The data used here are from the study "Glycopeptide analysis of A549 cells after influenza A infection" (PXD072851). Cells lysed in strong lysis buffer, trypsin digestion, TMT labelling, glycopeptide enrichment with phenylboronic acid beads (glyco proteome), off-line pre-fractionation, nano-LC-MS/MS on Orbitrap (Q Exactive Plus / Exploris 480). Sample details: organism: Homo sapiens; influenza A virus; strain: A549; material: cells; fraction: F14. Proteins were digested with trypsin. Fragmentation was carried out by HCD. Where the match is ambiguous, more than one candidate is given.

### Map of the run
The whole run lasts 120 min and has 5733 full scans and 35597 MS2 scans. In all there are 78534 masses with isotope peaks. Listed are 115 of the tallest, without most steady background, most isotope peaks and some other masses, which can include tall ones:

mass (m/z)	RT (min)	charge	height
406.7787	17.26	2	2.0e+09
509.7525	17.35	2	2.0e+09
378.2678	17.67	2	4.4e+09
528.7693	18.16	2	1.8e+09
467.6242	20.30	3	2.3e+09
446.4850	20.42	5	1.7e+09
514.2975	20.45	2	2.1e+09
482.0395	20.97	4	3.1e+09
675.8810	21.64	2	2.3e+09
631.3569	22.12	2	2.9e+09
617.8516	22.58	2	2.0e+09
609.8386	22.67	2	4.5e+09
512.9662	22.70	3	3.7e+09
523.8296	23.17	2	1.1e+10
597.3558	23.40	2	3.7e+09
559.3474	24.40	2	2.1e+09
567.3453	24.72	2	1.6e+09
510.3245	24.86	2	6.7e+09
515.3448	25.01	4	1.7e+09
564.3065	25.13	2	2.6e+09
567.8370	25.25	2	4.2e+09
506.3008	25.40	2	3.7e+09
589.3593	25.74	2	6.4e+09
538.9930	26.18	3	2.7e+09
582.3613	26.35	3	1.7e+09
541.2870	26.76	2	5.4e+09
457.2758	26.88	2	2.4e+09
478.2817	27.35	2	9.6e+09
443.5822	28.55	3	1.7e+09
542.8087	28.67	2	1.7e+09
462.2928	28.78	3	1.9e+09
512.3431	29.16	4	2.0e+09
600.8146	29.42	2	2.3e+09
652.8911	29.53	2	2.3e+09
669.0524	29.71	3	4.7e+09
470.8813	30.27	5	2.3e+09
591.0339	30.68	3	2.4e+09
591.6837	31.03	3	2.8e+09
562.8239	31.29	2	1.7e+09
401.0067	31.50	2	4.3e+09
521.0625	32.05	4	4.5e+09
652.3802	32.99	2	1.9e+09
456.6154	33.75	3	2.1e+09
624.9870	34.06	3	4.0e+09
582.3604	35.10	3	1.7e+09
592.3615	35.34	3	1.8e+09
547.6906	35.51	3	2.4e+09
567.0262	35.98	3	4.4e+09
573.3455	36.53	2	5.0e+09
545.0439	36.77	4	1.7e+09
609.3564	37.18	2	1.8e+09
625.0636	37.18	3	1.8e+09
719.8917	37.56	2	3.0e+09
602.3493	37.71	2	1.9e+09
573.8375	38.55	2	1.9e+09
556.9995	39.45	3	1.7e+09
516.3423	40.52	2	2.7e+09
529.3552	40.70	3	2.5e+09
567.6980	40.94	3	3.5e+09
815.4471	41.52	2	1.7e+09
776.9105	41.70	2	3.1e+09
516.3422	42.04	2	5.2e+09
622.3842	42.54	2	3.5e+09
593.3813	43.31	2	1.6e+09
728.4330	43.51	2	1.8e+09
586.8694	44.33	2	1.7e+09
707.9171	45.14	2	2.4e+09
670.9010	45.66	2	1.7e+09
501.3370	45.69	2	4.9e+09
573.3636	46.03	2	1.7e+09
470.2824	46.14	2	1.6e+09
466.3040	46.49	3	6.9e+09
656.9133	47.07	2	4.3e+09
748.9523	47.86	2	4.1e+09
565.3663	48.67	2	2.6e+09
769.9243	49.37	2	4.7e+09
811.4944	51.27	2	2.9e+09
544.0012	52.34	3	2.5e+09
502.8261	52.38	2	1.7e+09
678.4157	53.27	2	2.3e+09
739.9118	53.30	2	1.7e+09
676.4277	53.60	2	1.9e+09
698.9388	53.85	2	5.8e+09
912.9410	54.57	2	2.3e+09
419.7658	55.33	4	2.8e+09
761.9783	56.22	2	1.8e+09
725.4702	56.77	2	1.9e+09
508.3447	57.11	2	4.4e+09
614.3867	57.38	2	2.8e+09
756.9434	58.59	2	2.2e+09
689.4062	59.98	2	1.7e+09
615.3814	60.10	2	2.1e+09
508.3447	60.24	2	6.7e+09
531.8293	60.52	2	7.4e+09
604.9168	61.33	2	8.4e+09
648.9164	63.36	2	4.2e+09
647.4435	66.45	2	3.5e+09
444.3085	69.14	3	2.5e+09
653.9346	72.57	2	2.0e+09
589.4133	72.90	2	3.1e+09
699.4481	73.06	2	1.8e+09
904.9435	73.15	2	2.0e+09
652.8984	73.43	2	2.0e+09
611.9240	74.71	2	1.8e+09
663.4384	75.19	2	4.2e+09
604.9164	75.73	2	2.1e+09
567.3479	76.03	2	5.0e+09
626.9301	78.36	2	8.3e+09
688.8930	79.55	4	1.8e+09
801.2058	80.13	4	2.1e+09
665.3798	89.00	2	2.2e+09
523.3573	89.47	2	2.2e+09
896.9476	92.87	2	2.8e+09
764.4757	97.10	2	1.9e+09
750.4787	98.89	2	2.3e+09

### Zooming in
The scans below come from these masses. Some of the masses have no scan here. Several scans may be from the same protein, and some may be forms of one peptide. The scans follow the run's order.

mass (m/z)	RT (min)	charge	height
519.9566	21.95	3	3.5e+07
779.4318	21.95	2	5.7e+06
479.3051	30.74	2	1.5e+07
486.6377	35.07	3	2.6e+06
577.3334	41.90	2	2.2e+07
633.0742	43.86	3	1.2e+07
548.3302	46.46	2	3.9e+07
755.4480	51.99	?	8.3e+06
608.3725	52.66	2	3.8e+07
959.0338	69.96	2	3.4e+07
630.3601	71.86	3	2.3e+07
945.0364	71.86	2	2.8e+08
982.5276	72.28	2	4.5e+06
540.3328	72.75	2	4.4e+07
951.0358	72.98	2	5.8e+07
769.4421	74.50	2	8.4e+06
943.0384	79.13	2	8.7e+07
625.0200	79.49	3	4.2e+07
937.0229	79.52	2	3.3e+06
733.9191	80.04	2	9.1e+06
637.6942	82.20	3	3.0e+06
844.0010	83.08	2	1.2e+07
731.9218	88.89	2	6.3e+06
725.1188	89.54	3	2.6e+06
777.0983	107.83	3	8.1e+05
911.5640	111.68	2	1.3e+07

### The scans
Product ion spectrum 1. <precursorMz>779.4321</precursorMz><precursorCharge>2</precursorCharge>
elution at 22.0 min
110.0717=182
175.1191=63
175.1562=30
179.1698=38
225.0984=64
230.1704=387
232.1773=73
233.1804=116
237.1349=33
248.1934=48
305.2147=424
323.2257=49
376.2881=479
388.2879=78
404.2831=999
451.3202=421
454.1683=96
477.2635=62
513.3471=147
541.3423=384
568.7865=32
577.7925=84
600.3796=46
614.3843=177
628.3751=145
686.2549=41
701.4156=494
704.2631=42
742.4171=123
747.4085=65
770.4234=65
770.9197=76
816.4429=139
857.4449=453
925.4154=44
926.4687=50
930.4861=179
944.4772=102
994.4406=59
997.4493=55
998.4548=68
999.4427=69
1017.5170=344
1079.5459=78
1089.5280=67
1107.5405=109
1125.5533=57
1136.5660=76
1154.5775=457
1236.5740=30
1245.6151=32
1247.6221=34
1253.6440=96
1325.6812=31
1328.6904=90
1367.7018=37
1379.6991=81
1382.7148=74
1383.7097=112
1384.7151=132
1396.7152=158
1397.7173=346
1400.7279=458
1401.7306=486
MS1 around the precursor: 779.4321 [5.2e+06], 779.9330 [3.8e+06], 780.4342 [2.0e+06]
Interpreted peaks: 110.0717 = immonium H; 225.0984 = int(HS); 305.2147 = intact tag; 376.2881 = a1; 404.2831 = b1; 451.3202 = y1; 454.1683 = int(HSND); 513.3471 = a2; 541.3423 = b2; 568.7865 = y7-H2O^2; 577.7925 = y7^2; 600.3796 = a3; 614.3843 = y2; 628.3751 = b3; 701.4156 = y3; 742.4171 = b4; 770.4234 = parent-H2O^2; 770.9197 = parent-NH3^2; 816.4429 = y4; 857.4449 = b5; 926.4687 = b6-H2O; 930.4861 = y5; 944.4772 = b6; 1017.5170 = y6; 1079.5459 = a7; 1089.5280 = b7-H2O; 1107.5405 = b7; 1136.5660 = y7-H2O; 1154.5775 = y7
Possible peptides:
* (+304.21)-VHSNDSYK(+304.21) [very high]
Source protein: WD repeat-containing protein 89 (WDR89, Q96FK6)

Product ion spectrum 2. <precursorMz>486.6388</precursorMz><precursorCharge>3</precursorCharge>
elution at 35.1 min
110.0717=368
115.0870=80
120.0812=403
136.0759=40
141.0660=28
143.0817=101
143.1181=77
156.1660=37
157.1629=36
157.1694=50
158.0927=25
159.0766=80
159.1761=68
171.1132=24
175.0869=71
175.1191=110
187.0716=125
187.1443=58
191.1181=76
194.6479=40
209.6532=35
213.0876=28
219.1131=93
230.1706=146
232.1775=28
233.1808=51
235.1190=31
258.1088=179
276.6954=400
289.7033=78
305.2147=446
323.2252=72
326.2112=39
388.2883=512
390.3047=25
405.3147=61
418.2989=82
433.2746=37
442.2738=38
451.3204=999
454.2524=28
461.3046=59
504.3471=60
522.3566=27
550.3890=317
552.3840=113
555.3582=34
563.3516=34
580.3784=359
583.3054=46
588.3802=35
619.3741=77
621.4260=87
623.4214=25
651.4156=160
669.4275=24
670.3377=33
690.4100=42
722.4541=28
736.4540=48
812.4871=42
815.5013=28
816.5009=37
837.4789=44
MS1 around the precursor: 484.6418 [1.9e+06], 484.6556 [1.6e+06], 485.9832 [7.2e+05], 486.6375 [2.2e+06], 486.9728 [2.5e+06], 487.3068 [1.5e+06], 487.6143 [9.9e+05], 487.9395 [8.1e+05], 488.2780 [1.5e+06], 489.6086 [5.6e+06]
Interpreted peaks: 120.0812 = immonium F; 258.1088 = int(AAD); 305.2147 = intact tag; 326.2112 = b3^2; 405.3147 = a1; 451.3204 = y1; 550.3890 = y2; 552.3840 = a2; 563.3516 = b2-NH3; 580.3784 = b2; 621.4260 = y3; 623.4214 = a3; 651.4156 = b3; 722.4541 = b4; 736.4540 = y4; 837.4789 = b5
Possible peptides:
* K(+304.21)FAADAVK(+304.21) [high]
Source protein: Transaldolase (TALDO1, P37837)

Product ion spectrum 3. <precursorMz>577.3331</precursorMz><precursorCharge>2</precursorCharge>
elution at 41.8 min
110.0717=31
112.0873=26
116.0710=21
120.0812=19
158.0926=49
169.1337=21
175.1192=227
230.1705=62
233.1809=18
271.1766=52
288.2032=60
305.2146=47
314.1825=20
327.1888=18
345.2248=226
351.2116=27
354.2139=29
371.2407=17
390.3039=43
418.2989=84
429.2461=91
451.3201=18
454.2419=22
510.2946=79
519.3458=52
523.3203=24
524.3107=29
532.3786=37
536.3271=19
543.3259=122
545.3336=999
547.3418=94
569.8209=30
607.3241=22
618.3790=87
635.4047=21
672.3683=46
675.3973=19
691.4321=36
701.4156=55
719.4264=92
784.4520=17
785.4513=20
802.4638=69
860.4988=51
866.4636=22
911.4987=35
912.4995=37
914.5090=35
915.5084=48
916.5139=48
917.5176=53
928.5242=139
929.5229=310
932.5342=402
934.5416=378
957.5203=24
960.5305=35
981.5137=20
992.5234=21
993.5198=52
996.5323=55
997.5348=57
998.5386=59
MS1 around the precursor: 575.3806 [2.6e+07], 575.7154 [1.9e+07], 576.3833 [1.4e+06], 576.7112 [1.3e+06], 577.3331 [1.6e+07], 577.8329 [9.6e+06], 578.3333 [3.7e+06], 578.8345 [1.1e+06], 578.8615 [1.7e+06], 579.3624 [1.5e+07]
Interpreted peaks: 112.0873 = immonium R-NH3; 158.0926 = y1-NH3; 175.1192 = y1; 271.1766 = y2-NH3; 288.2032 = y2; 305.2146 = intact tag; 371.2407 = y3-CH4SO; 390.3039 = a1; 418.2989 = b1; 519.3458 = a2; 543.3259 = y5-CH4SO; 545.3336 = parent-CH4SO^2; 547.3418 = b2; 607.3241 = y5; 618.3790 = b3; 672.3683 = y6-CH4SO; 691.4321 = a4; 701.4156 = b4-H2O; 719.4264 = b4; 802.4638 = b5-CH4SO; 866.4636 = b5
Possible peptides:
* (+304.21)-LEATM(+15.99)LR [very high]
Source protein: Transducin beta-like protein 3 (TBL3, Q12788)

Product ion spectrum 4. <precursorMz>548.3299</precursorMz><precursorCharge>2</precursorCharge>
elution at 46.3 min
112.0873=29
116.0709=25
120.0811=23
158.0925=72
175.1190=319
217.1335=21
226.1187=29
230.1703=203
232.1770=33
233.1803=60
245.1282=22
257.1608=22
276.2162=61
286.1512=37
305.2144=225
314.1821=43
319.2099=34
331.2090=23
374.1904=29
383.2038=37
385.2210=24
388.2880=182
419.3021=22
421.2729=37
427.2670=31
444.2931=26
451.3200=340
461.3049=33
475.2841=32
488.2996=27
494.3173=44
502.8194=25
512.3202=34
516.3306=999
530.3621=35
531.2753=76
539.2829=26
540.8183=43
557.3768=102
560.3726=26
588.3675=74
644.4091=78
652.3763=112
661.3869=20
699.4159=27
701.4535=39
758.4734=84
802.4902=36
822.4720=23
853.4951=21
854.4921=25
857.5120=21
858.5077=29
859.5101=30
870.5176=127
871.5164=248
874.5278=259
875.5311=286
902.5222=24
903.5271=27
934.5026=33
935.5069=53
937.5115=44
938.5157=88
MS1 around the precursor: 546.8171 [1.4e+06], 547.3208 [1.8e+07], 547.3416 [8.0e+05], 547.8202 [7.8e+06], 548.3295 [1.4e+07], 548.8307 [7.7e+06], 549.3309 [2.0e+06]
Interpreted peaks: 112.0873 = immonium R-NH3; 158.0925 = y1-NH3; 175.1190 = y1; 257.1608 = y2-NH3; 305.2144 = intact tag; 314.1821 = y3-NH3; 331.2090 = y3; 427.2670 = y4-NH3; 444.2931 = y4; 475.2841 = b2-CH4SO; 516.3306 = parent-CH4SO^2; 539.2829 = b2; 557.3768 = y5; 588.3675 = b3-CH4SO; 644.4091 = y6; 701.4535 = b4-CH4SO; 758.4734 = b5-CH4SO; 822.4720 = b5; 903.5271 = b6-H2O
Possible peptides:
* (+304.21)-M(+15.99)SILGVR [very high]
Source protein: DNA repair protein RAD50 (RAD50, Q92878)

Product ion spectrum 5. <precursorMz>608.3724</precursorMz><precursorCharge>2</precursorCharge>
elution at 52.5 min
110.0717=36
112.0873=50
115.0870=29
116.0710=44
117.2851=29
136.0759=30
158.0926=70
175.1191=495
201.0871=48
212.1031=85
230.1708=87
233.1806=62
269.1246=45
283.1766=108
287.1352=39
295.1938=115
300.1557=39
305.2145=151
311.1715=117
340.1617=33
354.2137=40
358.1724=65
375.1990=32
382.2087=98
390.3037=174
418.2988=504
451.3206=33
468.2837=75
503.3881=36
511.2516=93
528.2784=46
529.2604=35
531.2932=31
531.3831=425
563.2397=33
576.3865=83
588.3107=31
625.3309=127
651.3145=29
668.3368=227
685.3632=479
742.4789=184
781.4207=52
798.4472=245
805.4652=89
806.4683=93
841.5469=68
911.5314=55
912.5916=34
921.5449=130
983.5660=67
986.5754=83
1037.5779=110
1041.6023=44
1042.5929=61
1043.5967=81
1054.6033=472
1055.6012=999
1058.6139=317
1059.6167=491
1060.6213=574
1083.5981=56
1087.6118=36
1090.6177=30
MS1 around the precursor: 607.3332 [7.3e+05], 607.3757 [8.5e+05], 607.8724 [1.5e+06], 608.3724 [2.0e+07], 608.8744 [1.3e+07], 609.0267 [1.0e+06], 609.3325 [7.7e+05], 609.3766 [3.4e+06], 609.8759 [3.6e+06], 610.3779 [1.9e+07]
Interpreted peaks: 112.0873 = immonium R-NH3; 158.0926 = y1-NH3; 175.1191 = y1; 212.1031 = int(PGG); 287.1352 = y2-NH3; 300.1557 = int(VAE); 305.2145 = intact tag; 311.1715 = int(PGGV); 358.1724 = y3-NH3; 375.1990 = y3; 382.2087 = int(PGGVA); 390.3037 = a1; 418.2988 = b1; 503.3881 = a2; 511.2516 = int(PGGVAE); 531.2932 = y5; 531.3831 = b2; 588.3107 = y6; 668.3368 = y7-NH3; 685.3632 = y7; 742.4789 = b5; 781.4207 = y8-NH3; 798.4472 = y8; 841.5469 = b6; 912.5916 = b7
Possible peptides:
* (+304.21)-IIPGGVAER [very high]
Source protein: Protein lin-7 homolog A (LIN7A, O14910)

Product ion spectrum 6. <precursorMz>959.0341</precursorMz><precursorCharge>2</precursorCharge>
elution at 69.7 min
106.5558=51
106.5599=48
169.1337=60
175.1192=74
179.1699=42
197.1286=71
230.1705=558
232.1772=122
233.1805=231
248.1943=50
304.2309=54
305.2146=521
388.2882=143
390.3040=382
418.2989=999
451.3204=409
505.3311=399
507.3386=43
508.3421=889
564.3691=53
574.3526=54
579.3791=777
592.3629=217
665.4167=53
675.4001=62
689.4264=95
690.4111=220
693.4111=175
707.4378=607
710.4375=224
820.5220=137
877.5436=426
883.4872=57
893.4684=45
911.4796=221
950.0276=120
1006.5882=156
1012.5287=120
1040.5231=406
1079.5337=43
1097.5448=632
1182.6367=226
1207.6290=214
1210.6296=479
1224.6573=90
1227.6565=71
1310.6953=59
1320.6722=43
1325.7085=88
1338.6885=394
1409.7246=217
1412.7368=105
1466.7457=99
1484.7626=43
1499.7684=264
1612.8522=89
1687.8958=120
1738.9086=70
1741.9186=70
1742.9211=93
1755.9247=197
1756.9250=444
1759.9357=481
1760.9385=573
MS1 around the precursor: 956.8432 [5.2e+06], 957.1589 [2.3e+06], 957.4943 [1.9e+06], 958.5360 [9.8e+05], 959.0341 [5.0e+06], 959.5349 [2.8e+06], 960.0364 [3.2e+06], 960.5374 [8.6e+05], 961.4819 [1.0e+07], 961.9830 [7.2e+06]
Interpreted peaks: 305.2146 = intact tag; 390.3040 = a1; 418.2989 = b1; 451.3204 = y1; 505.3311 = b2; 508.3421 = y2; 564.3691 = a3; 574.3526 = b3-H2O; 579.3791 = y3; 592.3629 = b3; 665.4167 = a4; 675.4001 = b4-H2O; 689.4264 = y4-H2O; 690.4111 = y4-NH3; 693.4111 = b4; 707.4378 = y4; 820.5220 = y5; 877.5436 = y6; 883.4872 = a5; 893.4684 = b5-H2O; 911.4796 = b5; 950.0276 = parent-H2O^2; 1006.5882 = y7; 1012.5287 = a6; 1040.5231 = b6; 1079.5337 = b7-H2O; 1097.5448 = b7; 1182.6367 = a8; 1207.6290 = y8-NH3; 1210.6296 = b8; 1224.6573 = y8; 1310.6953 = a9; 1320.6722 = b9-H2O; 1325.7085 = y9; 1338.6885 = b9; 1409.7246 = b10; 1412.7368 = y10; 1466.7457 = b11; 1499.7684 = y11
Possible peptides:
* (+304.21)-LSSTW(+31.99)EGIQAGK(+304.21) [high]
Source protein: Transaldolase (TALDO1, P37837)

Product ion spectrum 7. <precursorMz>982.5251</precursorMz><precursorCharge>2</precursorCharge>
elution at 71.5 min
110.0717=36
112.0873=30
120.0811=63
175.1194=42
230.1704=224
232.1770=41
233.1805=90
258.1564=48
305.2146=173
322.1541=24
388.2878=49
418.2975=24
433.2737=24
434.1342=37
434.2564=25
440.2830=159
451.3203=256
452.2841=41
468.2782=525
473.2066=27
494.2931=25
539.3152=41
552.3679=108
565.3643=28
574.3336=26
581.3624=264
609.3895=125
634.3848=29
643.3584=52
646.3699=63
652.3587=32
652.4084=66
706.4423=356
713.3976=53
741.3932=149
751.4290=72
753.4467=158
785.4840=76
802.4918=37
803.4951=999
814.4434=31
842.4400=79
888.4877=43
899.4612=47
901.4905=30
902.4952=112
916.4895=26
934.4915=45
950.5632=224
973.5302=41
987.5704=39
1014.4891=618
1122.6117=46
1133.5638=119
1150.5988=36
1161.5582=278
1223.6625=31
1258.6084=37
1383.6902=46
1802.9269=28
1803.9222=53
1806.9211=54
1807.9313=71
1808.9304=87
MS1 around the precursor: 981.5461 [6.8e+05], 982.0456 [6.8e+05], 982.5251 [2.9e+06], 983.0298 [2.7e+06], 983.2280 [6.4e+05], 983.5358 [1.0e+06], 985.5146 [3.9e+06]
Interpreted peaks: 120.0811 = immonium F; 305.2146 = intact tag; 434.1342 = int(C(+57.02)TGD); 440.2830 = a1; 451.3203 = y1; 468.2782 = b1; 552.3679 = y2; 581.3624 = b2; 609.3895 = y3; 706.4423 = y4; 713.3976 = a3; 741.3932 = b3; 785.4840 = y5-H2O; 803.4951 = y5; 814.4434 = a4; 842.4400 = b4; 899.4612 = b5; 950.5632 = y6; 973.5302 = parent-H2O^2; 1014.4891 = b6; 1122.6117 = y8; 1133.5638 = a7; 1161.5582 = b7; 1223.6625 = y9; 1258.6084 = b8; 1383.6902 = y10
Possible peptides:
* (+304.21)-YIC(+57.02)TGDFPPGTK(+304.21) [very high]
Source protein: DNA repair protein RAD50 (RAD50, Q92878)

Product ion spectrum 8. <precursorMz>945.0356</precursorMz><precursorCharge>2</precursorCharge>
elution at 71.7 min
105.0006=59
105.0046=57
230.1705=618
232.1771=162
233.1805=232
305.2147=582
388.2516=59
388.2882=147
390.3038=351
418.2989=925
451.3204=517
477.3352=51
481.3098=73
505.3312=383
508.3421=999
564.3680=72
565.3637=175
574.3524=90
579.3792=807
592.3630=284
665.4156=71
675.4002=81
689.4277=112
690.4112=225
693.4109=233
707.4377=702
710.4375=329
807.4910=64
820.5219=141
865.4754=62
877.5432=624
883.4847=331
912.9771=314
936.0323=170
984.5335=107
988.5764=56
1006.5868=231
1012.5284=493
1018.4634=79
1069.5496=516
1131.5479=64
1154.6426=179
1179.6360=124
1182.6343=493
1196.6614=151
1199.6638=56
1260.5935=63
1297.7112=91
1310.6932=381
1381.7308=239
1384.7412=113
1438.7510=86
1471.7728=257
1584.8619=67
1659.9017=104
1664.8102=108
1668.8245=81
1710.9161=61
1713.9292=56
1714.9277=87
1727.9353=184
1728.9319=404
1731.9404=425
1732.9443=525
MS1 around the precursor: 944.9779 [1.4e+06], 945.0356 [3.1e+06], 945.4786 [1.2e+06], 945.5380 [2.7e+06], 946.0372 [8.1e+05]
Compared with scan 6, this peptide measures about 28.00 Da lighter. The peaks in common include that scan's b4, y1, y2, y3, y4, y5, y6 and y7. Moved by the same mass: that scan's b5 to 883.4847, b6 to 1012.5284, b7 to 1069.5496, b8 to 1182.6343, b9 to 1310.6932.
Interpreted peaks: 305.2147 = intact tag; 390.3038 = a1; 418.2989 = b1; 451.3204 = y1; 477.3352 = a2; 505.3312 = b2; 508.3421 = y2; 564.3680 = a3; 574.3524 = b3-H2O; 579.3792 = y3; 592.3630 = b3; 665.4156 = a4; 675.4002 = b4-H2O; 689.4277 = y4-H2O; 690.4112 = y4-NH3; 693.4109 = b4; 707.4377 = y4; 820.5219 = y5; 865.4754 = b5-H2O; 877.5432 = y6; 883.4847 = b5; 936.0323 = parent-H2O^2; 984.5335 = a6; 988.5764 = y7-H2O; 1006.5868 = y7; 1012.5284 = b6; 1069.5496 = b7; 1154.6426 = a8; 1179.6360 = y8-NH3; 1182.6343 = b8; 1196.6614 = y8; 1297.7112 = y9; 1310.6932 = b9; 1381.7308 = b10; 1384.7412 = y10; 1438.7510 = b11; 1471.7728 = y11
Possible peptides:
* (+304.21)-LSSTW(+3.99)EGIQAGK(+304.21) [high]
Source protein: Transaldolase (TALDO1, P37837)

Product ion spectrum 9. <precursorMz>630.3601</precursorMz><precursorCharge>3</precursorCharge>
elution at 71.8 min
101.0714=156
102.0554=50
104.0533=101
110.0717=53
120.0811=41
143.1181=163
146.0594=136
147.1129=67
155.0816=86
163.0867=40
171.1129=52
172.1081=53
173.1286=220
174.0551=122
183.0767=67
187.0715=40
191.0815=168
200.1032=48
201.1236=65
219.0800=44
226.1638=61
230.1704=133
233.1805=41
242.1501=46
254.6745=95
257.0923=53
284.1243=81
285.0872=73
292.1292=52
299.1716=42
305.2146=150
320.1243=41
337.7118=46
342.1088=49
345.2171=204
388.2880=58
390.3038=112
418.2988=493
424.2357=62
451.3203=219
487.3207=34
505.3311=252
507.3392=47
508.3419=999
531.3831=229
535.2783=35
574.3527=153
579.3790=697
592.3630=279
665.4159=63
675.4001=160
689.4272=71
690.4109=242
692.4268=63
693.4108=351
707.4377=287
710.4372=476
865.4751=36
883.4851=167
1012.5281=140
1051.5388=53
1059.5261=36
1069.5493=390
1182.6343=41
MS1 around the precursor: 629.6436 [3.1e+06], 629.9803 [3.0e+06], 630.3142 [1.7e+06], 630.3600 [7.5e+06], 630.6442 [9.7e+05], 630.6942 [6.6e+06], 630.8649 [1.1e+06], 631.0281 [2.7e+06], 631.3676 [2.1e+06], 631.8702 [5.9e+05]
The same neutral mass as scan 8, in a different charge state and at about the same time. Recurring here: scan 8's b5, b6, b7, b8, y1, y2, y3 and y4.
Interpreted peaks: 101.0714 = immonium Q; 102.0554 = immonium E; 143.1181 = int(GI-CO); 171.1129 = int(GI); 172.1081 = int(QA-CO); 187.0715 = int(EG); 200.1032 = int(QA); 226.1638 = y1^2; 242.1501 = int(IQ); 254.6745 = y2^2; 292.1292 = int(TW(+3.99)); 299.1716 = int(GIQ); 305.2146 = intact tag; 320.1243 = int(W(+3.99)E); 390.3038 = a1; 418.2988 = b1; 451.3203 = y1; 487.3207 = b2-H2O; 505.3311 = b2; 508.3419 = y2; 574.3527 = b3-H2O; 579.3790 = y3; 592.3630 = b3; 665.4159 = a4; 675.4001 = b4-H2O; 689.4272 = y4-H2O; 690.4109 = y4-NH3; 693.4108 = b4; 707.4377 = y4; 865.4751 = b5-H2O; 883.4851 = b5; 1012.5281 = b6; 1051.5388 = b7-H2O; 1069.5493 = b7; 1182.6343 = b8
Possible peptides:
* (+304.21)-LSSTW(+3.99)EGIQAGK(+304.21) [high]
Source protein: Transaldolase (TALDO1, P37837)

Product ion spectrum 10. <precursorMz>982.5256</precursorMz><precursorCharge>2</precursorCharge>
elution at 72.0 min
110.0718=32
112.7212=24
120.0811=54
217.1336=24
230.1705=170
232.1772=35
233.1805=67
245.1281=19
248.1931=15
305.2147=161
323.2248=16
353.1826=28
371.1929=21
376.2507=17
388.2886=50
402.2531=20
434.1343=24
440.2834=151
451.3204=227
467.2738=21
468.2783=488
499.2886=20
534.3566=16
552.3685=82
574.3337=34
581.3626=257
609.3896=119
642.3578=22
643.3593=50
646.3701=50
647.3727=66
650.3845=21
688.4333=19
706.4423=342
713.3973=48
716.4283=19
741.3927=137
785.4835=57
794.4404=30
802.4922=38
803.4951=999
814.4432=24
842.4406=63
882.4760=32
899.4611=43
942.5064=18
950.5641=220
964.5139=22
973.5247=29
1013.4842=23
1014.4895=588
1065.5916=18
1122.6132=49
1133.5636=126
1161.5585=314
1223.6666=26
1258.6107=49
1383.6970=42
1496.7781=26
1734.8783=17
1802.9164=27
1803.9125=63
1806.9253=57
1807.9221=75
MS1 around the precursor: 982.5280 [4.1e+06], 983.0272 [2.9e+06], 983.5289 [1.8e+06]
The same precursor as scan 7. The peaks in common include scan 7's y2, y3, y4, y5, y6, y8, y9 and y10.
Interpreted peaks: 120.0811 = immonium F; 217.1336 = int(FP-CO); 245.1281 = int(FP); 305.2147 = intact tag; 353.1826 = int(PPGT); 434.1343 = int(C(+57.02)TGD); 440.2834 = a1; 451.3204 = y1; 467.2738 = y6-NH3^2; 468.2783 = b1; 534.3566 = y2-H2O; 552.3685 = y2; 581.3626 = b2; 609.3896 = y3; 688.4333 = y4-H2O; 706.4423 = y4; 713.3973 = a3; 741.3927 = b3; 785.4835 = y5-H2O; 803.4951 = y5; 814.4432 = a4; 842.4406 = b4; 899.4611 = b5; 950.5641 = y6; 973.5247 = parent-H2O^2; 1014.4895 = b6; 1065.5916 = y7; 1122.6132 = y8; 1133.5636 = a7; 1161.5585 = b7; 1223.6666 = y9; 1258.6107 = b8; 1383.6970 = y10; 1496.7781 = y11
Possible peptides:
* (+304.21)-YIC(+57.02)TGDFPPGTK(+304.21) [very high]
Source protein: DNA repair protein RAD50 (RAD50, Q92878)

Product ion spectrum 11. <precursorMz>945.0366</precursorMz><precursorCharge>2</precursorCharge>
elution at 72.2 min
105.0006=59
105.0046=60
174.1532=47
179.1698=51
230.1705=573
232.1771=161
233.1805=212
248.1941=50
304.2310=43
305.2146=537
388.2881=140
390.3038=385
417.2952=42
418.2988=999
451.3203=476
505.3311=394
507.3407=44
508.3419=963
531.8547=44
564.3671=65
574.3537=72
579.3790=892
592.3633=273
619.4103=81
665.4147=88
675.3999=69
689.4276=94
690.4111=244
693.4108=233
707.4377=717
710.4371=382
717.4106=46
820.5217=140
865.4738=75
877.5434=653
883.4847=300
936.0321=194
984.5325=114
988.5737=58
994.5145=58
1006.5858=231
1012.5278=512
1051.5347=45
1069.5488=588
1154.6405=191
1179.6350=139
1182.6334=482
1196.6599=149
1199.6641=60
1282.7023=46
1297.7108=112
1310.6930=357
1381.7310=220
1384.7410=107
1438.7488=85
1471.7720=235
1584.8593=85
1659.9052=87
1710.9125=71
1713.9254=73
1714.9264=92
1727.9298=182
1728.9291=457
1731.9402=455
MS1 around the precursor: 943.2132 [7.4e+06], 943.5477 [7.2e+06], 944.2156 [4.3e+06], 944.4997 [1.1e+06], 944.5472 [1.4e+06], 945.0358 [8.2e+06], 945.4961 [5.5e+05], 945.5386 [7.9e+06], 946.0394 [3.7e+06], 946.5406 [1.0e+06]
The same neutral mass as scan 9, in a different charge state and at about the same time. Shared peaks include that scan's b5, b6, b7, b8, y1, y2, y3 and y4.
Interpreted peaks: 305.2146 = intact tag; 390.3038 = a1; 418.2988 = b1; 451.3203 = y1; 505.3311 = b2; 508.3419 = y2; 564.3671 = a3; 574.3537 = b3-H2O; 579.3790 = y3; 592.3633 = b3; 665.4147 = a4; 675.3999 = b4-H2O; 689.4276 = y4-H2O; 690.4111 = y4-NH3; 693.4108 = b4; 707.4377 = y4; 820.5217 = y5; 865.4738 = b5-H2O; 877.5434 = y6; 883.4847 = b5; 936.0321 = parent-H2O^2; 984.5325 = a6; 988.5737 = y7-H2O; 994.5145 = b6-H2O; 1006.5858 = y7; 1012.5278 = b6; 1051.5347 = b7-H2O; 1069.5488 = b7; 1154.6405 = a8; 1179.6350 = y8-NH3; 1182.6334 = b8; 1196.6599 = y8; 1282.7023 = a9; 1297.7108 = y9; 1310.6930 = b9; 1381.7310 = b10; 1384.7410 = y10; 1438.7488 = b11; 1471.7720 = y11
Possible peptides:
* (+304.21)-LSSTW(+3.99)EGIQAGK(+304.21) [high]
Source protein: Transaldolase (TALDO1, P37837)

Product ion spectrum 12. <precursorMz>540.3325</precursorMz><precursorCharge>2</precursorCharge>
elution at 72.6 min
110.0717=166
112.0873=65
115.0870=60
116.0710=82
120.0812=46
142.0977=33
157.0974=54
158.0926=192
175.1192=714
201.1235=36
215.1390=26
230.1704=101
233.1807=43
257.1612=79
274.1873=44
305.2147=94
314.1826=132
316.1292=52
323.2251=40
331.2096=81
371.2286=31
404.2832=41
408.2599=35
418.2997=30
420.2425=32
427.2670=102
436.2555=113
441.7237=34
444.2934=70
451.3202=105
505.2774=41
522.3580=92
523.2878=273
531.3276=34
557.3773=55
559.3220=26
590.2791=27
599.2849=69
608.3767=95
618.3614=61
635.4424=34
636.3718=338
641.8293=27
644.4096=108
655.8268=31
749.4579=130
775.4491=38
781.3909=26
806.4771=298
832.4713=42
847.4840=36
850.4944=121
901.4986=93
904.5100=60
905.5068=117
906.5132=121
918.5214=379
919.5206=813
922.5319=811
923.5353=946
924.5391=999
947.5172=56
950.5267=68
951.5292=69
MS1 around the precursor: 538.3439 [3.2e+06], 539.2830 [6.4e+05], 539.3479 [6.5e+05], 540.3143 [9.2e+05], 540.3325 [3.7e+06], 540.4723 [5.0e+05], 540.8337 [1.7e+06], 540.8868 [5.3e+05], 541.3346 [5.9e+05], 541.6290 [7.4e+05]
Compared with scan 4, this peptide measures about 15.99 Da lighter. Shared peaks include that scan's y1, y3, y4, y5 and y6. Moved by the same mass: scan 4's b2 to 523.2878, b5 to 806.4771.
Interpreted peaks: 112.0873 = immonium R-NH3; 158.0926 = y1-NH3; 175.1192 = y1; 257.1612 = y2-NH3; 274.1873 = y2; 305.2147 = intact tag; 314.1826 = y3-NH3; 331.2096 = y3; 371.2286 = int(SILG); 408.2599 = a1; 427.2670 = y4-NH3; 436.2555 = b1; 444.2934 = y4; 505.2774 = b2-H2O; 523.2878 = b2; 531.3276 = parent-H2O^2; 557.3773 = y5; 608.3767 = a3; 618.3614 = b3-H2O; 636.3718 = b3; 644.4096 = y6; 749.4579 = b4; 806.4771 = b5
Possible peptides:
* (+304.21)-MSILGVR [very high]
Source protein: DNA repair protein RAD50 (RAD50, Q92878)

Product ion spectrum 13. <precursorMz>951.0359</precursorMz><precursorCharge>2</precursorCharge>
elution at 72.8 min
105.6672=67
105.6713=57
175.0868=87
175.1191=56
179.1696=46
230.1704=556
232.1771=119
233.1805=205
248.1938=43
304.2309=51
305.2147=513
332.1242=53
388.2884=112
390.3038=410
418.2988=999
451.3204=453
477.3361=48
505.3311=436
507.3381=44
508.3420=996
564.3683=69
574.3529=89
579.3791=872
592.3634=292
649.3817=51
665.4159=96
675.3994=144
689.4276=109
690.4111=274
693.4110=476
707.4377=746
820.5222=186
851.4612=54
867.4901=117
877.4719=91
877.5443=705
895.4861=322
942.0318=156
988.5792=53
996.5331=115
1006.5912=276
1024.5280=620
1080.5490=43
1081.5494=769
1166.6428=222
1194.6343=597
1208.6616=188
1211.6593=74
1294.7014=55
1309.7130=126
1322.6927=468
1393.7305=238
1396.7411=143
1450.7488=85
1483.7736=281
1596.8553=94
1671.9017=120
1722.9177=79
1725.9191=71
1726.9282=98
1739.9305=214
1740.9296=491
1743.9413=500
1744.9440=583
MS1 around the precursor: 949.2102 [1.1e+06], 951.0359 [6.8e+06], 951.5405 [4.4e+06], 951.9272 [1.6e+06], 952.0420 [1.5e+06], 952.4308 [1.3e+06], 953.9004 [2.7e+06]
Against scan 11, the neutral mass is about 12.00 Da heavier. The peaks in common include that scan's b4, y1, y2, y3, y4, y5, y6 and y7. Moved by the same mass: scan 11's b5 to 895.4861, b6 to 1024.5280, b7 to 1081.5494, b8 to 1194.6343, b9 to 1322.6927.
Interpreted peaks: 305.2147 = intact tag; 332.1242 = int(W(+15.99)E); 390.3038 = a1; 418.2988 = b1; 451.3204 = y1; 477.3361 = a2; 505.3311 = b2; 508.3420 = y2; 564.3683 = a3; 574.3529 = b3-H2O; 579.3791 = y3; 592.3634 = b3; 665.4159 = a4; 675.3994 = b4-H2O; 689.4276 = y4-H2O; 690.4111 = y4-NH3; 693.4110 = b4; 707.4377 = y4; 820.5222 = y5; 867.4901 = a5; 877.4719 = b5-H2O; 877.5443 = y6; 895.4861 = b5; 942.0318 = parent-H2O^2; 988.5792 = y7-H2O; 996.5331 = a6; 1006.5912 = y7; 1024.5280 = b6; 1081.5494 = b7; 1166.6428 = a8; 1194.6343 = b8; 1208.6616 = y8; 1294.7014 = a9; 1309.7130 = y9; 1322.6927 = b9; 1393.7305 = b10; 1396.7411 = y10; 1450.7488 = b11; 1483.7736 = y11
Possible peptides:
* (+304.21)-LSSTW(+15.99)EGIQAGK(+304.21) [high]
Source protein: Transaldolase (TALDO1, P37837)

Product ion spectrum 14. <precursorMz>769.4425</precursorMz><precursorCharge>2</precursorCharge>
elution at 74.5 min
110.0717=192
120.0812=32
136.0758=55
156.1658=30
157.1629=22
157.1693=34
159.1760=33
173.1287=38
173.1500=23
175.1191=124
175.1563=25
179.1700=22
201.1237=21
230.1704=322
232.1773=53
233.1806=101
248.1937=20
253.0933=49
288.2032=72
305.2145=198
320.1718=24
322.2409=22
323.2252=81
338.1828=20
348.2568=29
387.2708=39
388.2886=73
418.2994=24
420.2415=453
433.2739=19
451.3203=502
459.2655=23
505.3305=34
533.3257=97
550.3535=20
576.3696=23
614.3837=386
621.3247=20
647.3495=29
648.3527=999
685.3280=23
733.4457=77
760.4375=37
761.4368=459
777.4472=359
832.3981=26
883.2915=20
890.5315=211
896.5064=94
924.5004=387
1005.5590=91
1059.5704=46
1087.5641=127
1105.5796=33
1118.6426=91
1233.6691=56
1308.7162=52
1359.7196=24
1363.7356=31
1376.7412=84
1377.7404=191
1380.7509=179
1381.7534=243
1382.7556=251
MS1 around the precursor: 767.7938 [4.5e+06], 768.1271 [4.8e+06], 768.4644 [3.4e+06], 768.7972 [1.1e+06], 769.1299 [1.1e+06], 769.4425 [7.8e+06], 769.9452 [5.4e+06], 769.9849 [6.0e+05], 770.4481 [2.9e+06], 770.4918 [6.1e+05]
Interpreted peaks: 136.0758 = immonium Y; 305.2145 = intact tag; 420.2415 = b1; 451.3203 = y1; 505.3305 = a2; 533.3257 = b2; 614.3837 = y2; 648.3527 = b3; 733.4457 = a4; 760.4375 = parent-H2O^2; 761.4368 = b4; 777.4472 = y3; 890.5315 = y4; 896.5064 = a5; 924.5004 = b5; 1005.5590 = y5; 1059.5704 = a6; 1087.5641 = b6; 1118.6426 = y6
Possible peptides:
* (+304.21)-DLDIYYK(+304.21) [very high]
Source protein: DNA repair protein RAD50 (RAD50, Q92878)

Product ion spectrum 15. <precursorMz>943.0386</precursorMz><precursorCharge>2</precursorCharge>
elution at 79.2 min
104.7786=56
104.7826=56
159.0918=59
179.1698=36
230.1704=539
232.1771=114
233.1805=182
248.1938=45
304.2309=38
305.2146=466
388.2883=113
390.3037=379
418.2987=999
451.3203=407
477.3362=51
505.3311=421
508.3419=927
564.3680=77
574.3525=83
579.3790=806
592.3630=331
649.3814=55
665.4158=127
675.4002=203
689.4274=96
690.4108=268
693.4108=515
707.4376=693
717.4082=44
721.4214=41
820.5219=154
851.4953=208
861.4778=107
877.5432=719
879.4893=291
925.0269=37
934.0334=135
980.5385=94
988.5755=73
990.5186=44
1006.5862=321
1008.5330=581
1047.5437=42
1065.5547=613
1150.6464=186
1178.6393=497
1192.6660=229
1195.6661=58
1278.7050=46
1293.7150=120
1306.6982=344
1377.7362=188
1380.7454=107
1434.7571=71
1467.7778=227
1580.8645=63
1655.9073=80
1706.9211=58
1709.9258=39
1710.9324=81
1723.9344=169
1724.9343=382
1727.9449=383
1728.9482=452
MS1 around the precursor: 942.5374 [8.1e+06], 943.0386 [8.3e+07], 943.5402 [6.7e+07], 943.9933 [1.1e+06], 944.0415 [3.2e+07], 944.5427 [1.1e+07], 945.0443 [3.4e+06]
Against scan 8, the neutral mass is about 3.99 Da lighter. Recurring here: that scan's b4, y1, y2, y3, y4, y5, y6 and y7. Shifted by that mass: scan 8's b5 to 879.4893, b6 to 1008.5330, b7 to 1065.5547, b8 to 1178.6393, b9 to 1306.6982.
Interpreted peaks: 159.0918 = immonium W; 305.2146 = intact tag; 390.3037 = a1; 418.2987 = b1; 451.3203 = y1; 477.3362 = a2; 505.3311 = b2; 508.3419 = y2; 564.3680 = a3; 574.3525 = b3-H2O; 579.3790 = y3; 592.3630 = b3; 665.4158 = a4; 675.4002 = b4-H2O; 689.4274 = y4-H2O; 690.4108 = y4-NH3; 693.4108 = b4; 707.4376 = y4; 820.5219 = y5; 851.4953 = a5; 861.4778 = b5-H2O; 877.5432 = y6; 879.4893 = b5; 934.0334 = parent-H2O^2; 980.5385 = a6; 988.5755 = y7-H2O; 990.5186 = b6-H2O; 1006.5862 = y7; 1008.5330 = b6; 1047.5437 = b7-H2O; 1065.5547 = b7; 1150.6464 = a8; 1178.6393 = b8; 1192.6660 = y8; 1278.7050 = a9; 1293.7150 = y9; 1306.6982 = b9; 1377.7362 = b10; 1380.7454 = y10; 1434.7571 = b11; 1467.7778 = y11
Possible peptides:
* (+304.21)-LSSTWEGIQAGK(+304.21) [very high]
Source protein: Transaldolase (TALDO1, P37837)

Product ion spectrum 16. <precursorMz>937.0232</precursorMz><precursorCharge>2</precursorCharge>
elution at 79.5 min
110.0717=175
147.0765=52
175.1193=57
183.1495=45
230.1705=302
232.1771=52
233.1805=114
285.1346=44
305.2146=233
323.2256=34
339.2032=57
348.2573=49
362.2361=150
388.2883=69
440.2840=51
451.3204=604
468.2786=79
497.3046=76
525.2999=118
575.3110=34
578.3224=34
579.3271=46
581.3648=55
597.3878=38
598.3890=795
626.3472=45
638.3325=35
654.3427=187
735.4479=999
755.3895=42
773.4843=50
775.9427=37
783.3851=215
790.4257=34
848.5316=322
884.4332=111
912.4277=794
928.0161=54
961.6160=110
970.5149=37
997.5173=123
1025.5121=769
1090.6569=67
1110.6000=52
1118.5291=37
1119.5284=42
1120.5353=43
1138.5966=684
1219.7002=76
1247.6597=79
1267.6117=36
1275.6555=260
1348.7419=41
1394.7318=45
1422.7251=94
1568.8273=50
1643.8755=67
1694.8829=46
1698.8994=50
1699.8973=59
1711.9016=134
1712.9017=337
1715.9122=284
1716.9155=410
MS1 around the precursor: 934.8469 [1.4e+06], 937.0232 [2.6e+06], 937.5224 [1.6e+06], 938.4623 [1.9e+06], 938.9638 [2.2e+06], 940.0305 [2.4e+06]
Interpreted peaks: 110.0717 = immonium H; 285.1346 = int(HF); 305.2146 = intact tag; 362.2361 = b1; 451.3204 = y1; 497.3046 = a2; 525.2999 = b2; 581.3648 = y2-NH3; 598.3890 = y2; 626.3472 = a3; 638.3325 = b8^2; 654.3427 = b3; 735.4479 = y3; 755.3895 = a4; 783.3851 = b4; 848.5316 = y4; 884.4332 = a5; 912.4277 = b5; 928.0161 = parent-H2O^2; 961.6160 = y5; 997.5173 = a6; 1025.5121 = b6; 1090.6569 = y6; 1110.6000 = a7; 1138.5966 = b7; 1219.7002 = y7; 1247.6597 = a8; 1275.6555 = b8; 1348.7419 = y8; 1394.7318 = a9; 1422.7251 = b9
Possible peptides:
* (+304.21)-GYEEEIIHFK(+304.21) [very high]
Source protein: DNA repair protein RAD50 (RAD50, Q92878)

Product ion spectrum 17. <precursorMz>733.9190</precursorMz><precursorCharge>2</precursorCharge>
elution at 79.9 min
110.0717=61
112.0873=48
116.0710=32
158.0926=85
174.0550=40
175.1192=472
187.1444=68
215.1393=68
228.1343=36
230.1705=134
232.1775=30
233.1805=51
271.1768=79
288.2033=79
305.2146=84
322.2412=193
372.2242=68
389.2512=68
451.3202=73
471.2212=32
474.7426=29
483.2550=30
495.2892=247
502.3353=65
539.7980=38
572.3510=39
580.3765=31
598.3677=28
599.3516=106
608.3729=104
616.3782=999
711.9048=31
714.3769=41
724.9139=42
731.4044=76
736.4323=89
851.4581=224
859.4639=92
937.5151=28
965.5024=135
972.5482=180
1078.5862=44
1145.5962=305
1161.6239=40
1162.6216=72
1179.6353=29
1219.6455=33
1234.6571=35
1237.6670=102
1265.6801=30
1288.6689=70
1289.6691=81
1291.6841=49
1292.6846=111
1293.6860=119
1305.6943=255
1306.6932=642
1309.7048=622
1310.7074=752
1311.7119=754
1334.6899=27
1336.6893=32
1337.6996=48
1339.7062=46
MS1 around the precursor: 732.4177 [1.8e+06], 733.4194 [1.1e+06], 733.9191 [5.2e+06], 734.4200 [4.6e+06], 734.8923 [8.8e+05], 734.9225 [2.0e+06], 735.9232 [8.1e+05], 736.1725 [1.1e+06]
Interpreted peaks: 112.0873 = immonium R-NH3; 158.0926 = y1-NH3; 175.1192 = y1; 271.1768 = y2-NH3; 288.2033 = y2; 305.2146 = intact tag; 372.2242 = y3-NH3; 389.2512 = y3; 471.2212 = int(LQDN); 495.2892 = b1; 502.3353 = y4; 580.3765 = a2; 598.3677 = y5-H2O; 599.3516 = y5-NH3; 608.3729 = b2; 616.3782 = y5; 714.3769 = y6-NH3; 724.9139 = parent-H2O^2; 731.4044 = y6; 736.4323 = b3; 851.4581 = b4; 859.4639 = y7; 965.5024 = b5; 972.5482 = y8; 1078.5862 = b6; 1161.6239 = b7-H2O; 1179.6353 = b7
Possible peptides:
* (+304.21)-W(+3.99)LQDNLTLR [high]
Source protein: DNA repair protein RAD50 (RAD50, Q92878)

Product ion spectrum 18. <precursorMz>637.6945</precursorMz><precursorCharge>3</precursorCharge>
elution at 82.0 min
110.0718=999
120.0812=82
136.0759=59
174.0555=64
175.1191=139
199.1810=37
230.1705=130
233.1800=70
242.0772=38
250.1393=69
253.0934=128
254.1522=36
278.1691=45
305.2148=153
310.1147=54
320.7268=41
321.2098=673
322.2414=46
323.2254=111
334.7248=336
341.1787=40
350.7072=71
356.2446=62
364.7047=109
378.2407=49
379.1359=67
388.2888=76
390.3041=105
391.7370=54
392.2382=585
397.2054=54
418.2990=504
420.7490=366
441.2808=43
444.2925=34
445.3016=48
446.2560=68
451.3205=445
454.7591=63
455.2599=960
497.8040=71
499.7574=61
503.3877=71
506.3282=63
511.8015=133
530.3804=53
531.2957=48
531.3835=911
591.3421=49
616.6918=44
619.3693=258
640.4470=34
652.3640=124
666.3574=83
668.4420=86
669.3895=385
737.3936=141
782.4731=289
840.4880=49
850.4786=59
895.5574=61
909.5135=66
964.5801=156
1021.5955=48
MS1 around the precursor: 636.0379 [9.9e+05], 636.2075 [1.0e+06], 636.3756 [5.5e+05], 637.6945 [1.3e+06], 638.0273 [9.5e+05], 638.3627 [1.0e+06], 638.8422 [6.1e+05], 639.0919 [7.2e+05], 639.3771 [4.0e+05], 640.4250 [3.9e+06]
Interpreted peaks: none made
Possible peptides: none found

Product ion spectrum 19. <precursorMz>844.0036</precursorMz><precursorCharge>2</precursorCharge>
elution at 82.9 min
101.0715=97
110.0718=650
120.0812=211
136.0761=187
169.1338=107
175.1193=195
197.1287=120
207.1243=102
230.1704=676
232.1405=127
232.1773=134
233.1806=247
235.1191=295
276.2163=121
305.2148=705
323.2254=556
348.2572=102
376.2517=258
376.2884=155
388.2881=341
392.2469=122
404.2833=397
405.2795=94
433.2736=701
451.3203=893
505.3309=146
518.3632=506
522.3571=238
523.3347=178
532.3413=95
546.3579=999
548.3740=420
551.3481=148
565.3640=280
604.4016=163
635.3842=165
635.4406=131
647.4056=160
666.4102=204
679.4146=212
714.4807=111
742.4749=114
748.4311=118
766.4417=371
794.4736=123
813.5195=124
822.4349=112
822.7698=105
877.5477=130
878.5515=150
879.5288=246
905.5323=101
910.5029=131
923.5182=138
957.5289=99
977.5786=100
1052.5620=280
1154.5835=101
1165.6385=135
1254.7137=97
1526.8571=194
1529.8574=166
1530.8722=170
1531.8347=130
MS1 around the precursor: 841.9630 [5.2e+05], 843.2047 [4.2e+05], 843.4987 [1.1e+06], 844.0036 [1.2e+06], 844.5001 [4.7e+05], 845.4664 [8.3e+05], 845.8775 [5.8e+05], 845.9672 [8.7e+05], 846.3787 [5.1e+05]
Interpreted peaks: 101.0715 = immonium Q; 120.0812 = immonium F; 305.2148 = intact tag; 405.2795 = a1; 433.2736 = b1; 451.3203 = y1; 505.3309 = y2-NH3; 518.3632 = a2; 522.3571 = y2; 546.3579 = b2; 635.4406 = y3; 647.4056 = b3; 794.4736 = b4; 923.5182 = b5; 1052.5620 = b6; 1165.6385 = b7
Possible peptides:
* (+304.21)-QLTFEEIAK(+304.21) [very high]
Source protein: 26S proteasome non-ATPase regulatory subunit 13 (PSMD13, Q9UNM6)

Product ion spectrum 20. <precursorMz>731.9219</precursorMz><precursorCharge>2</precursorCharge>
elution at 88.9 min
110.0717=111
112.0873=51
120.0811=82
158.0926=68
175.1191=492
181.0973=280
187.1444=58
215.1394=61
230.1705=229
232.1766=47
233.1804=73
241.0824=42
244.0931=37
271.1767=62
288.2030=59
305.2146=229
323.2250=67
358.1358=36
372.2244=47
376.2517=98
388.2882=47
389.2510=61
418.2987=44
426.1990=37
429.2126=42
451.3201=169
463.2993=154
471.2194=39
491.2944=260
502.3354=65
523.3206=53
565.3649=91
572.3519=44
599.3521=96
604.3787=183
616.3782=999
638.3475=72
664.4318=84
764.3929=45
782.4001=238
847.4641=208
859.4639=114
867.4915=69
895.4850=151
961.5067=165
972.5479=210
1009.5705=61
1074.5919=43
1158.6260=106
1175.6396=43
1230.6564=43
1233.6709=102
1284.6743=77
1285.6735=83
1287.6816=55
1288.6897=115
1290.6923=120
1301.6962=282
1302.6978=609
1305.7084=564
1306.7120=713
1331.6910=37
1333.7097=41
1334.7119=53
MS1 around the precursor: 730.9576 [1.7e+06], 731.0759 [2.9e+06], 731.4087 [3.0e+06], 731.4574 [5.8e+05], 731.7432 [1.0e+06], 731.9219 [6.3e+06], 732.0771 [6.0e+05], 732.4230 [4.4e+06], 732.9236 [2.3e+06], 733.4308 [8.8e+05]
Compared with scan 17, the neutral mass is about 3.99 Da lighter. The peaks in common include scan 17's y1, y2, y3, y4, y5, y7 and y8. Moved by the same mass: scan 17's b1 to 491.2944, b2 to 604.3787, b4 to 847.4641, b5 to 961.5067, b6 to 1074.5919.
Interpreted peaks: 112.0873 = immonium R-NH3; 158.0926 = y1-NH3; 175.1191 = y1; 271.1767 = y2-NH3; 288.2030 = y2; 305.2146 = intact tag; 358.1358 = int(QDN); 372.2244 = y3-NH3; 389.2510 = y3; 463.2993 = a1; 471.2194 = int(LQDN); 491.2944 = b1; 502.3354 = y4; 599.3521 = y5-NH3; 604.3787 = b2; 616.3782 = y5; 847.4641 = b4; 859.4639 = y7; 961.5067 = b5; 972.5479 = y8; 1074.5919 = b6; 1175.6396 = b7
Possible peptides:
* (+304.21)-WLQDNLTLR [very high]
Source protein: DNA repair protein RAD50 (RAD50, Q92878)

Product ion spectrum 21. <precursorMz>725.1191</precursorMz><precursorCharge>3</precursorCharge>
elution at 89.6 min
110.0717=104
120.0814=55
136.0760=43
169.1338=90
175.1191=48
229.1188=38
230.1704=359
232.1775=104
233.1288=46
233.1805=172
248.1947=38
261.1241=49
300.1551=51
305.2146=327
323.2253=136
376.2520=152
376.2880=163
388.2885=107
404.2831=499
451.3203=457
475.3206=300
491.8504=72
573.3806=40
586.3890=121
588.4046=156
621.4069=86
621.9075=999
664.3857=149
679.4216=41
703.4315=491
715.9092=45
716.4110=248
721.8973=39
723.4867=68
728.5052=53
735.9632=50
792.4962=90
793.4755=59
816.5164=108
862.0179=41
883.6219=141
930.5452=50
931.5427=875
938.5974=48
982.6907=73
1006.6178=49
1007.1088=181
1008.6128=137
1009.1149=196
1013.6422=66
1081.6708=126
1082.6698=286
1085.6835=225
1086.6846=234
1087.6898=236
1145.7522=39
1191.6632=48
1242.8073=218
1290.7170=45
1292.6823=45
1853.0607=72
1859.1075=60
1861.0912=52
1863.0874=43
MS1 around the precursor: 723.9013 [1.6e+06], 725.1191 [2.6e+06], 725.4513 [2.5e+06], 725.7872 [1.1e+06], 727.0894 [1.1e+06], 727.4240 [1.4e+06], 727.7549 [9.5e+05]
Interpreted peaks: 136.0760 = immonium Y; 229.1188 = int(LD); 233.1288 = int(PY-CO); 261.1241 = int(PY); 300.1551 = int(ALD); 305.2146 = intact tag; 376.2880 = a1; 404.2831 = b1; 451.3203 = y1; 475.3206 = b2; 491.8504 = y3^2; 573.3806 = y4^2; 588.4046 = b3; 621.9075 = y5^2; 679.4216 = y6^2; 703.4315 = b4; 735.9632 = y7^2; 792.4962 = int(PYVK(+304.21)); 793.4755 = y8^2; 816.5164 = b5; 862.0179 = b10^2; 883.6219 = y2; 931.5427 = b6; 982.6907 = y3; 1145.7522 = y4; 1191.6632 = b8; 1242.8073 = y5; 1290.7170 = b9
Possible peptides:
* (+304.21)-VALDLDPYVK(+304.21)K(+304.21) [very high]
Source protein: SNARE-associated protein Snapin (SNAPIN, O95295)

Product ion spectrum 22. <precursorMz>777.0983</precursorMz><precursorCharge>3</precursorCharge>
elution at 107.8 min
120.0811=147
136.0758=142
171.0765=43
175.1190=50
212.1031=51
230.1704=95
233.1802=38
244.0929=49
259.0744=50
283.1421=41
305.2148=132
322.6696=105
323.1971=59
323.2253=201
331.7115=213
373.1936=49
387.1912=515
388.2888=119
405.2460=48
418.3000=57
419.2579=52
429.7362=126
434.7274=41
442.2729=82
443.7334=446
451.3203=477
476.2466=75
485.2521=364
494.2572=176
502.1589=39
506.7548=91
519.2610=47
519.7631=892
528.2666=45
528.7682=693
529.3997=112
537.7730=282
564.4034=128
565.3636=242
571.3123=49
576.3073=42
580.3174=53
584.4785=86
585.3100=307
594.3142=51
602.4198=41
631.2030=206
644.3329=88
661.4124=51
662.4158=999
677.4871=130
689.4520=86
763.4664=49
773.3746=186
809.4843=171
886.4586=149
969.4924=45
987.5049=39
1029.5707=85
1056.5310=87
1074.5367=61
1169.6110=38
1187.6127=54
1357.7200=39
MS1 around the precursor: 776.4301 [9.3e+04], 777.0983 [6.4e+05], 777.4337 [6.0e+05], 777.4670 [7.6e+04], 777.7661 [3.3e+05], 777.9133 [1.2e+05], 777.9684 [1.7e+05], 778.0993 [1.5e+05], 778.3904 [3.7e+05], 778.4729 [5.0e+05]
Interpreted peaks: 120.0811 = immonium F; 136.0758 = immonium Y; 212.1031 = int(PN); 305.2148 = intact tag; 322.6696 = b3^2; 323.1971 = y3-NH3^2; 331.7115 = y3^2; 387.1912 = b4^2; 405.2460 = y4^2; 434.7274 = b5-H2O^2; 442.2729 = b1; 443.7334 = b5^2; 451.3203 = y1; 485.2521 = b6-H2O^2; 494.2572 = b6^2; 528.7682 = b7-H2O^2; 537.7730 = b7^2; 565.3636 = y2; 585.3100 = b8-H2O^2; 594.3142 = b8^2; 644.3329 = b3; 662.4158 = y3; 773.3746 = b4; 809.4843 = y4; 886.4586 = b5; 969.4924 = b6-H2O; 987.5049 = b6; 1029.5707 = y6; 1056.5310 = b7-H2O; 1074.5367 = b7; 1169.6110 = b8-H2O; 1187.6127 = b8; 1357.7200 = b10
Possible peptides:
* (+304.21)-HSDELTSLLGYFPNK(+304.21) [very high]
Source protein: DNA repair protein RAD50 (RAD50, Q92878)

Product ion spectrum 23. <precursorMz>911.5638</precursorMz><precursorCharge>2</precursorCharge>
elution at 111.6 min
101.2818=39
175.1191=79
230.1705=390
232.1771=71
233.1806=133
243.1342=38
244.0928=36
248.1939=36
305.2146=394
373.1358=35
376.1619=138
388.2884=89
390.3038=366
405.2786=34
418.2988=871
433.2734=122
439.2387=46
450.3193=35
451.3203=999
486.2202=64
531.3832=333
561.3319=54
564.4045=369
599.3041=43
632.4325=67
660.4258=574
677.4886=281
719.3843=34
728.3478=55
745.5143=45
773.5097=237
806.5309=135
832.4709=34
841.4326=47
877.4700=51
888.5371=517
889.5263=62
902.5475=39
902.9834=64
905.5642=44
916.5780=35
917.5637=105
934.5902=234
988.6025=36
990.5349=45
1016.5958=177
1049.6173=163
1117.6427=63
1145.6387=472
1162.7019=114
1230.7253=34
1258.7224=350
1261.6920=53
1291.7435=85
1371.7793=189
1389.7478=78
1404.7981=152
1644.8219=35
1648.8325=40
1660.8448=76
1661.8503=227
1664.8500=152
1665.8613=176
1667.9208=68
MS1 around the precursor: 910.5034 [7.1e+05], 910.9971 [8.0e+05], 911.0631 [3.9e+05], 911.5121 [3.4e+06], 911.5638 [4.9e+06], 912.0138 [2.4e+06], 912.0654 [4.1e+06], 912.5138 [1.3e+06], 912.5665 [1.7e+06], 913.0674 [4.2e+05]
Interpreted peaks: 243.1342 = int(LE); 244.0928 = int(DQ); 305.2146 = intact tag; 373.1358 = int(DQE); 390.3038 = a1; 418.2988 = b1; 451.3203 = y1; 486.2202 = int(ELDQ); 531.3832 = b2; 564.4045 = y2; 632.4325 = a3; 660.4258 = b3; 677.4886 = y3; 745.5143 = a4; 773.5097 = b4; 806.5309 = y4; 888.5371 = b5; 916.5780 = y5-H2O; 917.5637 = y5-NH3; 934.5902 = y5; 988.6025 = a6; 1016.5958 = b6; 1049.6173 = y6; 1117.6427 = a7; 1145.6387 = b7; 1162.7019 = y7; 1230.7253 = a8; 1258.7224 = b8; 1291.7435 = y8
Possible peptides:
* (+304.21)-ILELDQELIK(+304.21) [very high]
Source protein: DNA repair protein RAD50 (RAD50, Q92878)

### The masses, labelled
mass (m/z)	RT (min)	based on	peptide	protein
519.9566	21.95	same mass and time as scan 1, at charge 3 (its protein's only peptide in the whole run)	(+304.21)-VHSNDSYK(+304.21)	WDR89 (rests on one peptide)
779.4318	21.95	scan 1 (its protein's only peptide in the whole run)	(+304.21)-VHSNDSYK(+304.21)	WDR89 (rests on one peptide)
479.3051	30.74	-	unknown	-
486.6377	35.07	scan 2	K(+304.21)FAADAVK(+304.21)	TALDO1
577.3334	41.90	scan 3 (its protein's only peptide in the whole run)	(+304.21)-LEATM(+15.99)LR	TBL3 (rests on one peptide)
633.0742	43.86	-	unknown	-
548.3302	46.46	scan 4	(+304.21)-M(+15.99)SILGVR	RAD50
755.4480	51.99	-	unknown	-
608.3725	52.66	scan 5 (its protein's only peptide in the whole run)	(+304.21)-IIPGGVAER	LIN7A (rests on one peptide)
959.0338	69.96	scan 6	(+304.21)-LSSTW(+31.99)EGIQAGK(+304.21)	TALDO1
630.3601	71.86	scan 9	(+304.21)-LSSTW(+3.99)EGIQAGK(+304.21)	TALDO1
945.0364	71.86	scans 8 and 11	(+304.21)-LSSTW(+3.99)EGIQAGK(+304.21)	TALDO1
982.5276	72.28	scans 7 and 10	(+304.21)-YIC(+57.02)TGDFPPGTK(+304.21)	RAD50
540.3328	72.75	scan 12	(+304.21)-MSILGVR	RAD50
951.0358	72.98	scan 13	(+304.21)-LSSTW(+15.99)EGIQAGK(+304.21)	TALDO1
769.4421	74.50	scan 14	(+304.21)-DLDIYYK(+304.21)	RAD50
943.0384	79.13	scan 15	(+304.21)-LSSTWEGIQAGK(+304.21)	TALDO1
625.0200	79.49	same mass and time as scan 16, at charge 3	(+304.21)-GYEEEIIHFK(+304.21)	RAD50
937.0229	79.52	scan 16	(+304.21)-GYEEEIIHFK(+304.21)	RAD50
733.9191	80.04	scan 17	(+304.21)-W(+3.99)LQDNLTLR	RAD50
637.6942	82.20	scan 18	unknown	-
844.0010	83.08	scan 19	(+304.21)-QLTFEEIAK(+304.21)	PSMD13
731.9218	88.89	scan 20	(+304.21)-WLQDNLTLR	RAD50
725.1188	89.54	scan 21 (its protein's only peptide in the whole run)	(+304.21)-VALDLDPYVK(+304.21)K(+304.21)	SNAPIN (rests on one peptide)
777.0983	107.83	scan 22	(+304.21)-HSDELTSLLGYFPNK(+304.21)	RAD50
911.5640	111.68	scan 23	(+304.21)-ILELDQELIK(+304.21)	RAD50

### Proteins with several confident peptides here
- Scans 2, 6, 8, 9, 11, 13 and 15: 2 peptides of Transaldolase (TALDO1, P37837). These scans cover residues 143-154 and 314-321 of its 337 residues.
- Scans 4, 7, 10, 12, 14, 16, 17, 20, 22 and 23: 7 peptides of DNA repair protein RAD50 (RAD50, Q92878). These scans cover residues 7-13, 51-62, 474-483, 559-573, 1017-1025, 1080-1089 and 1120-1126 of its 1312 residues.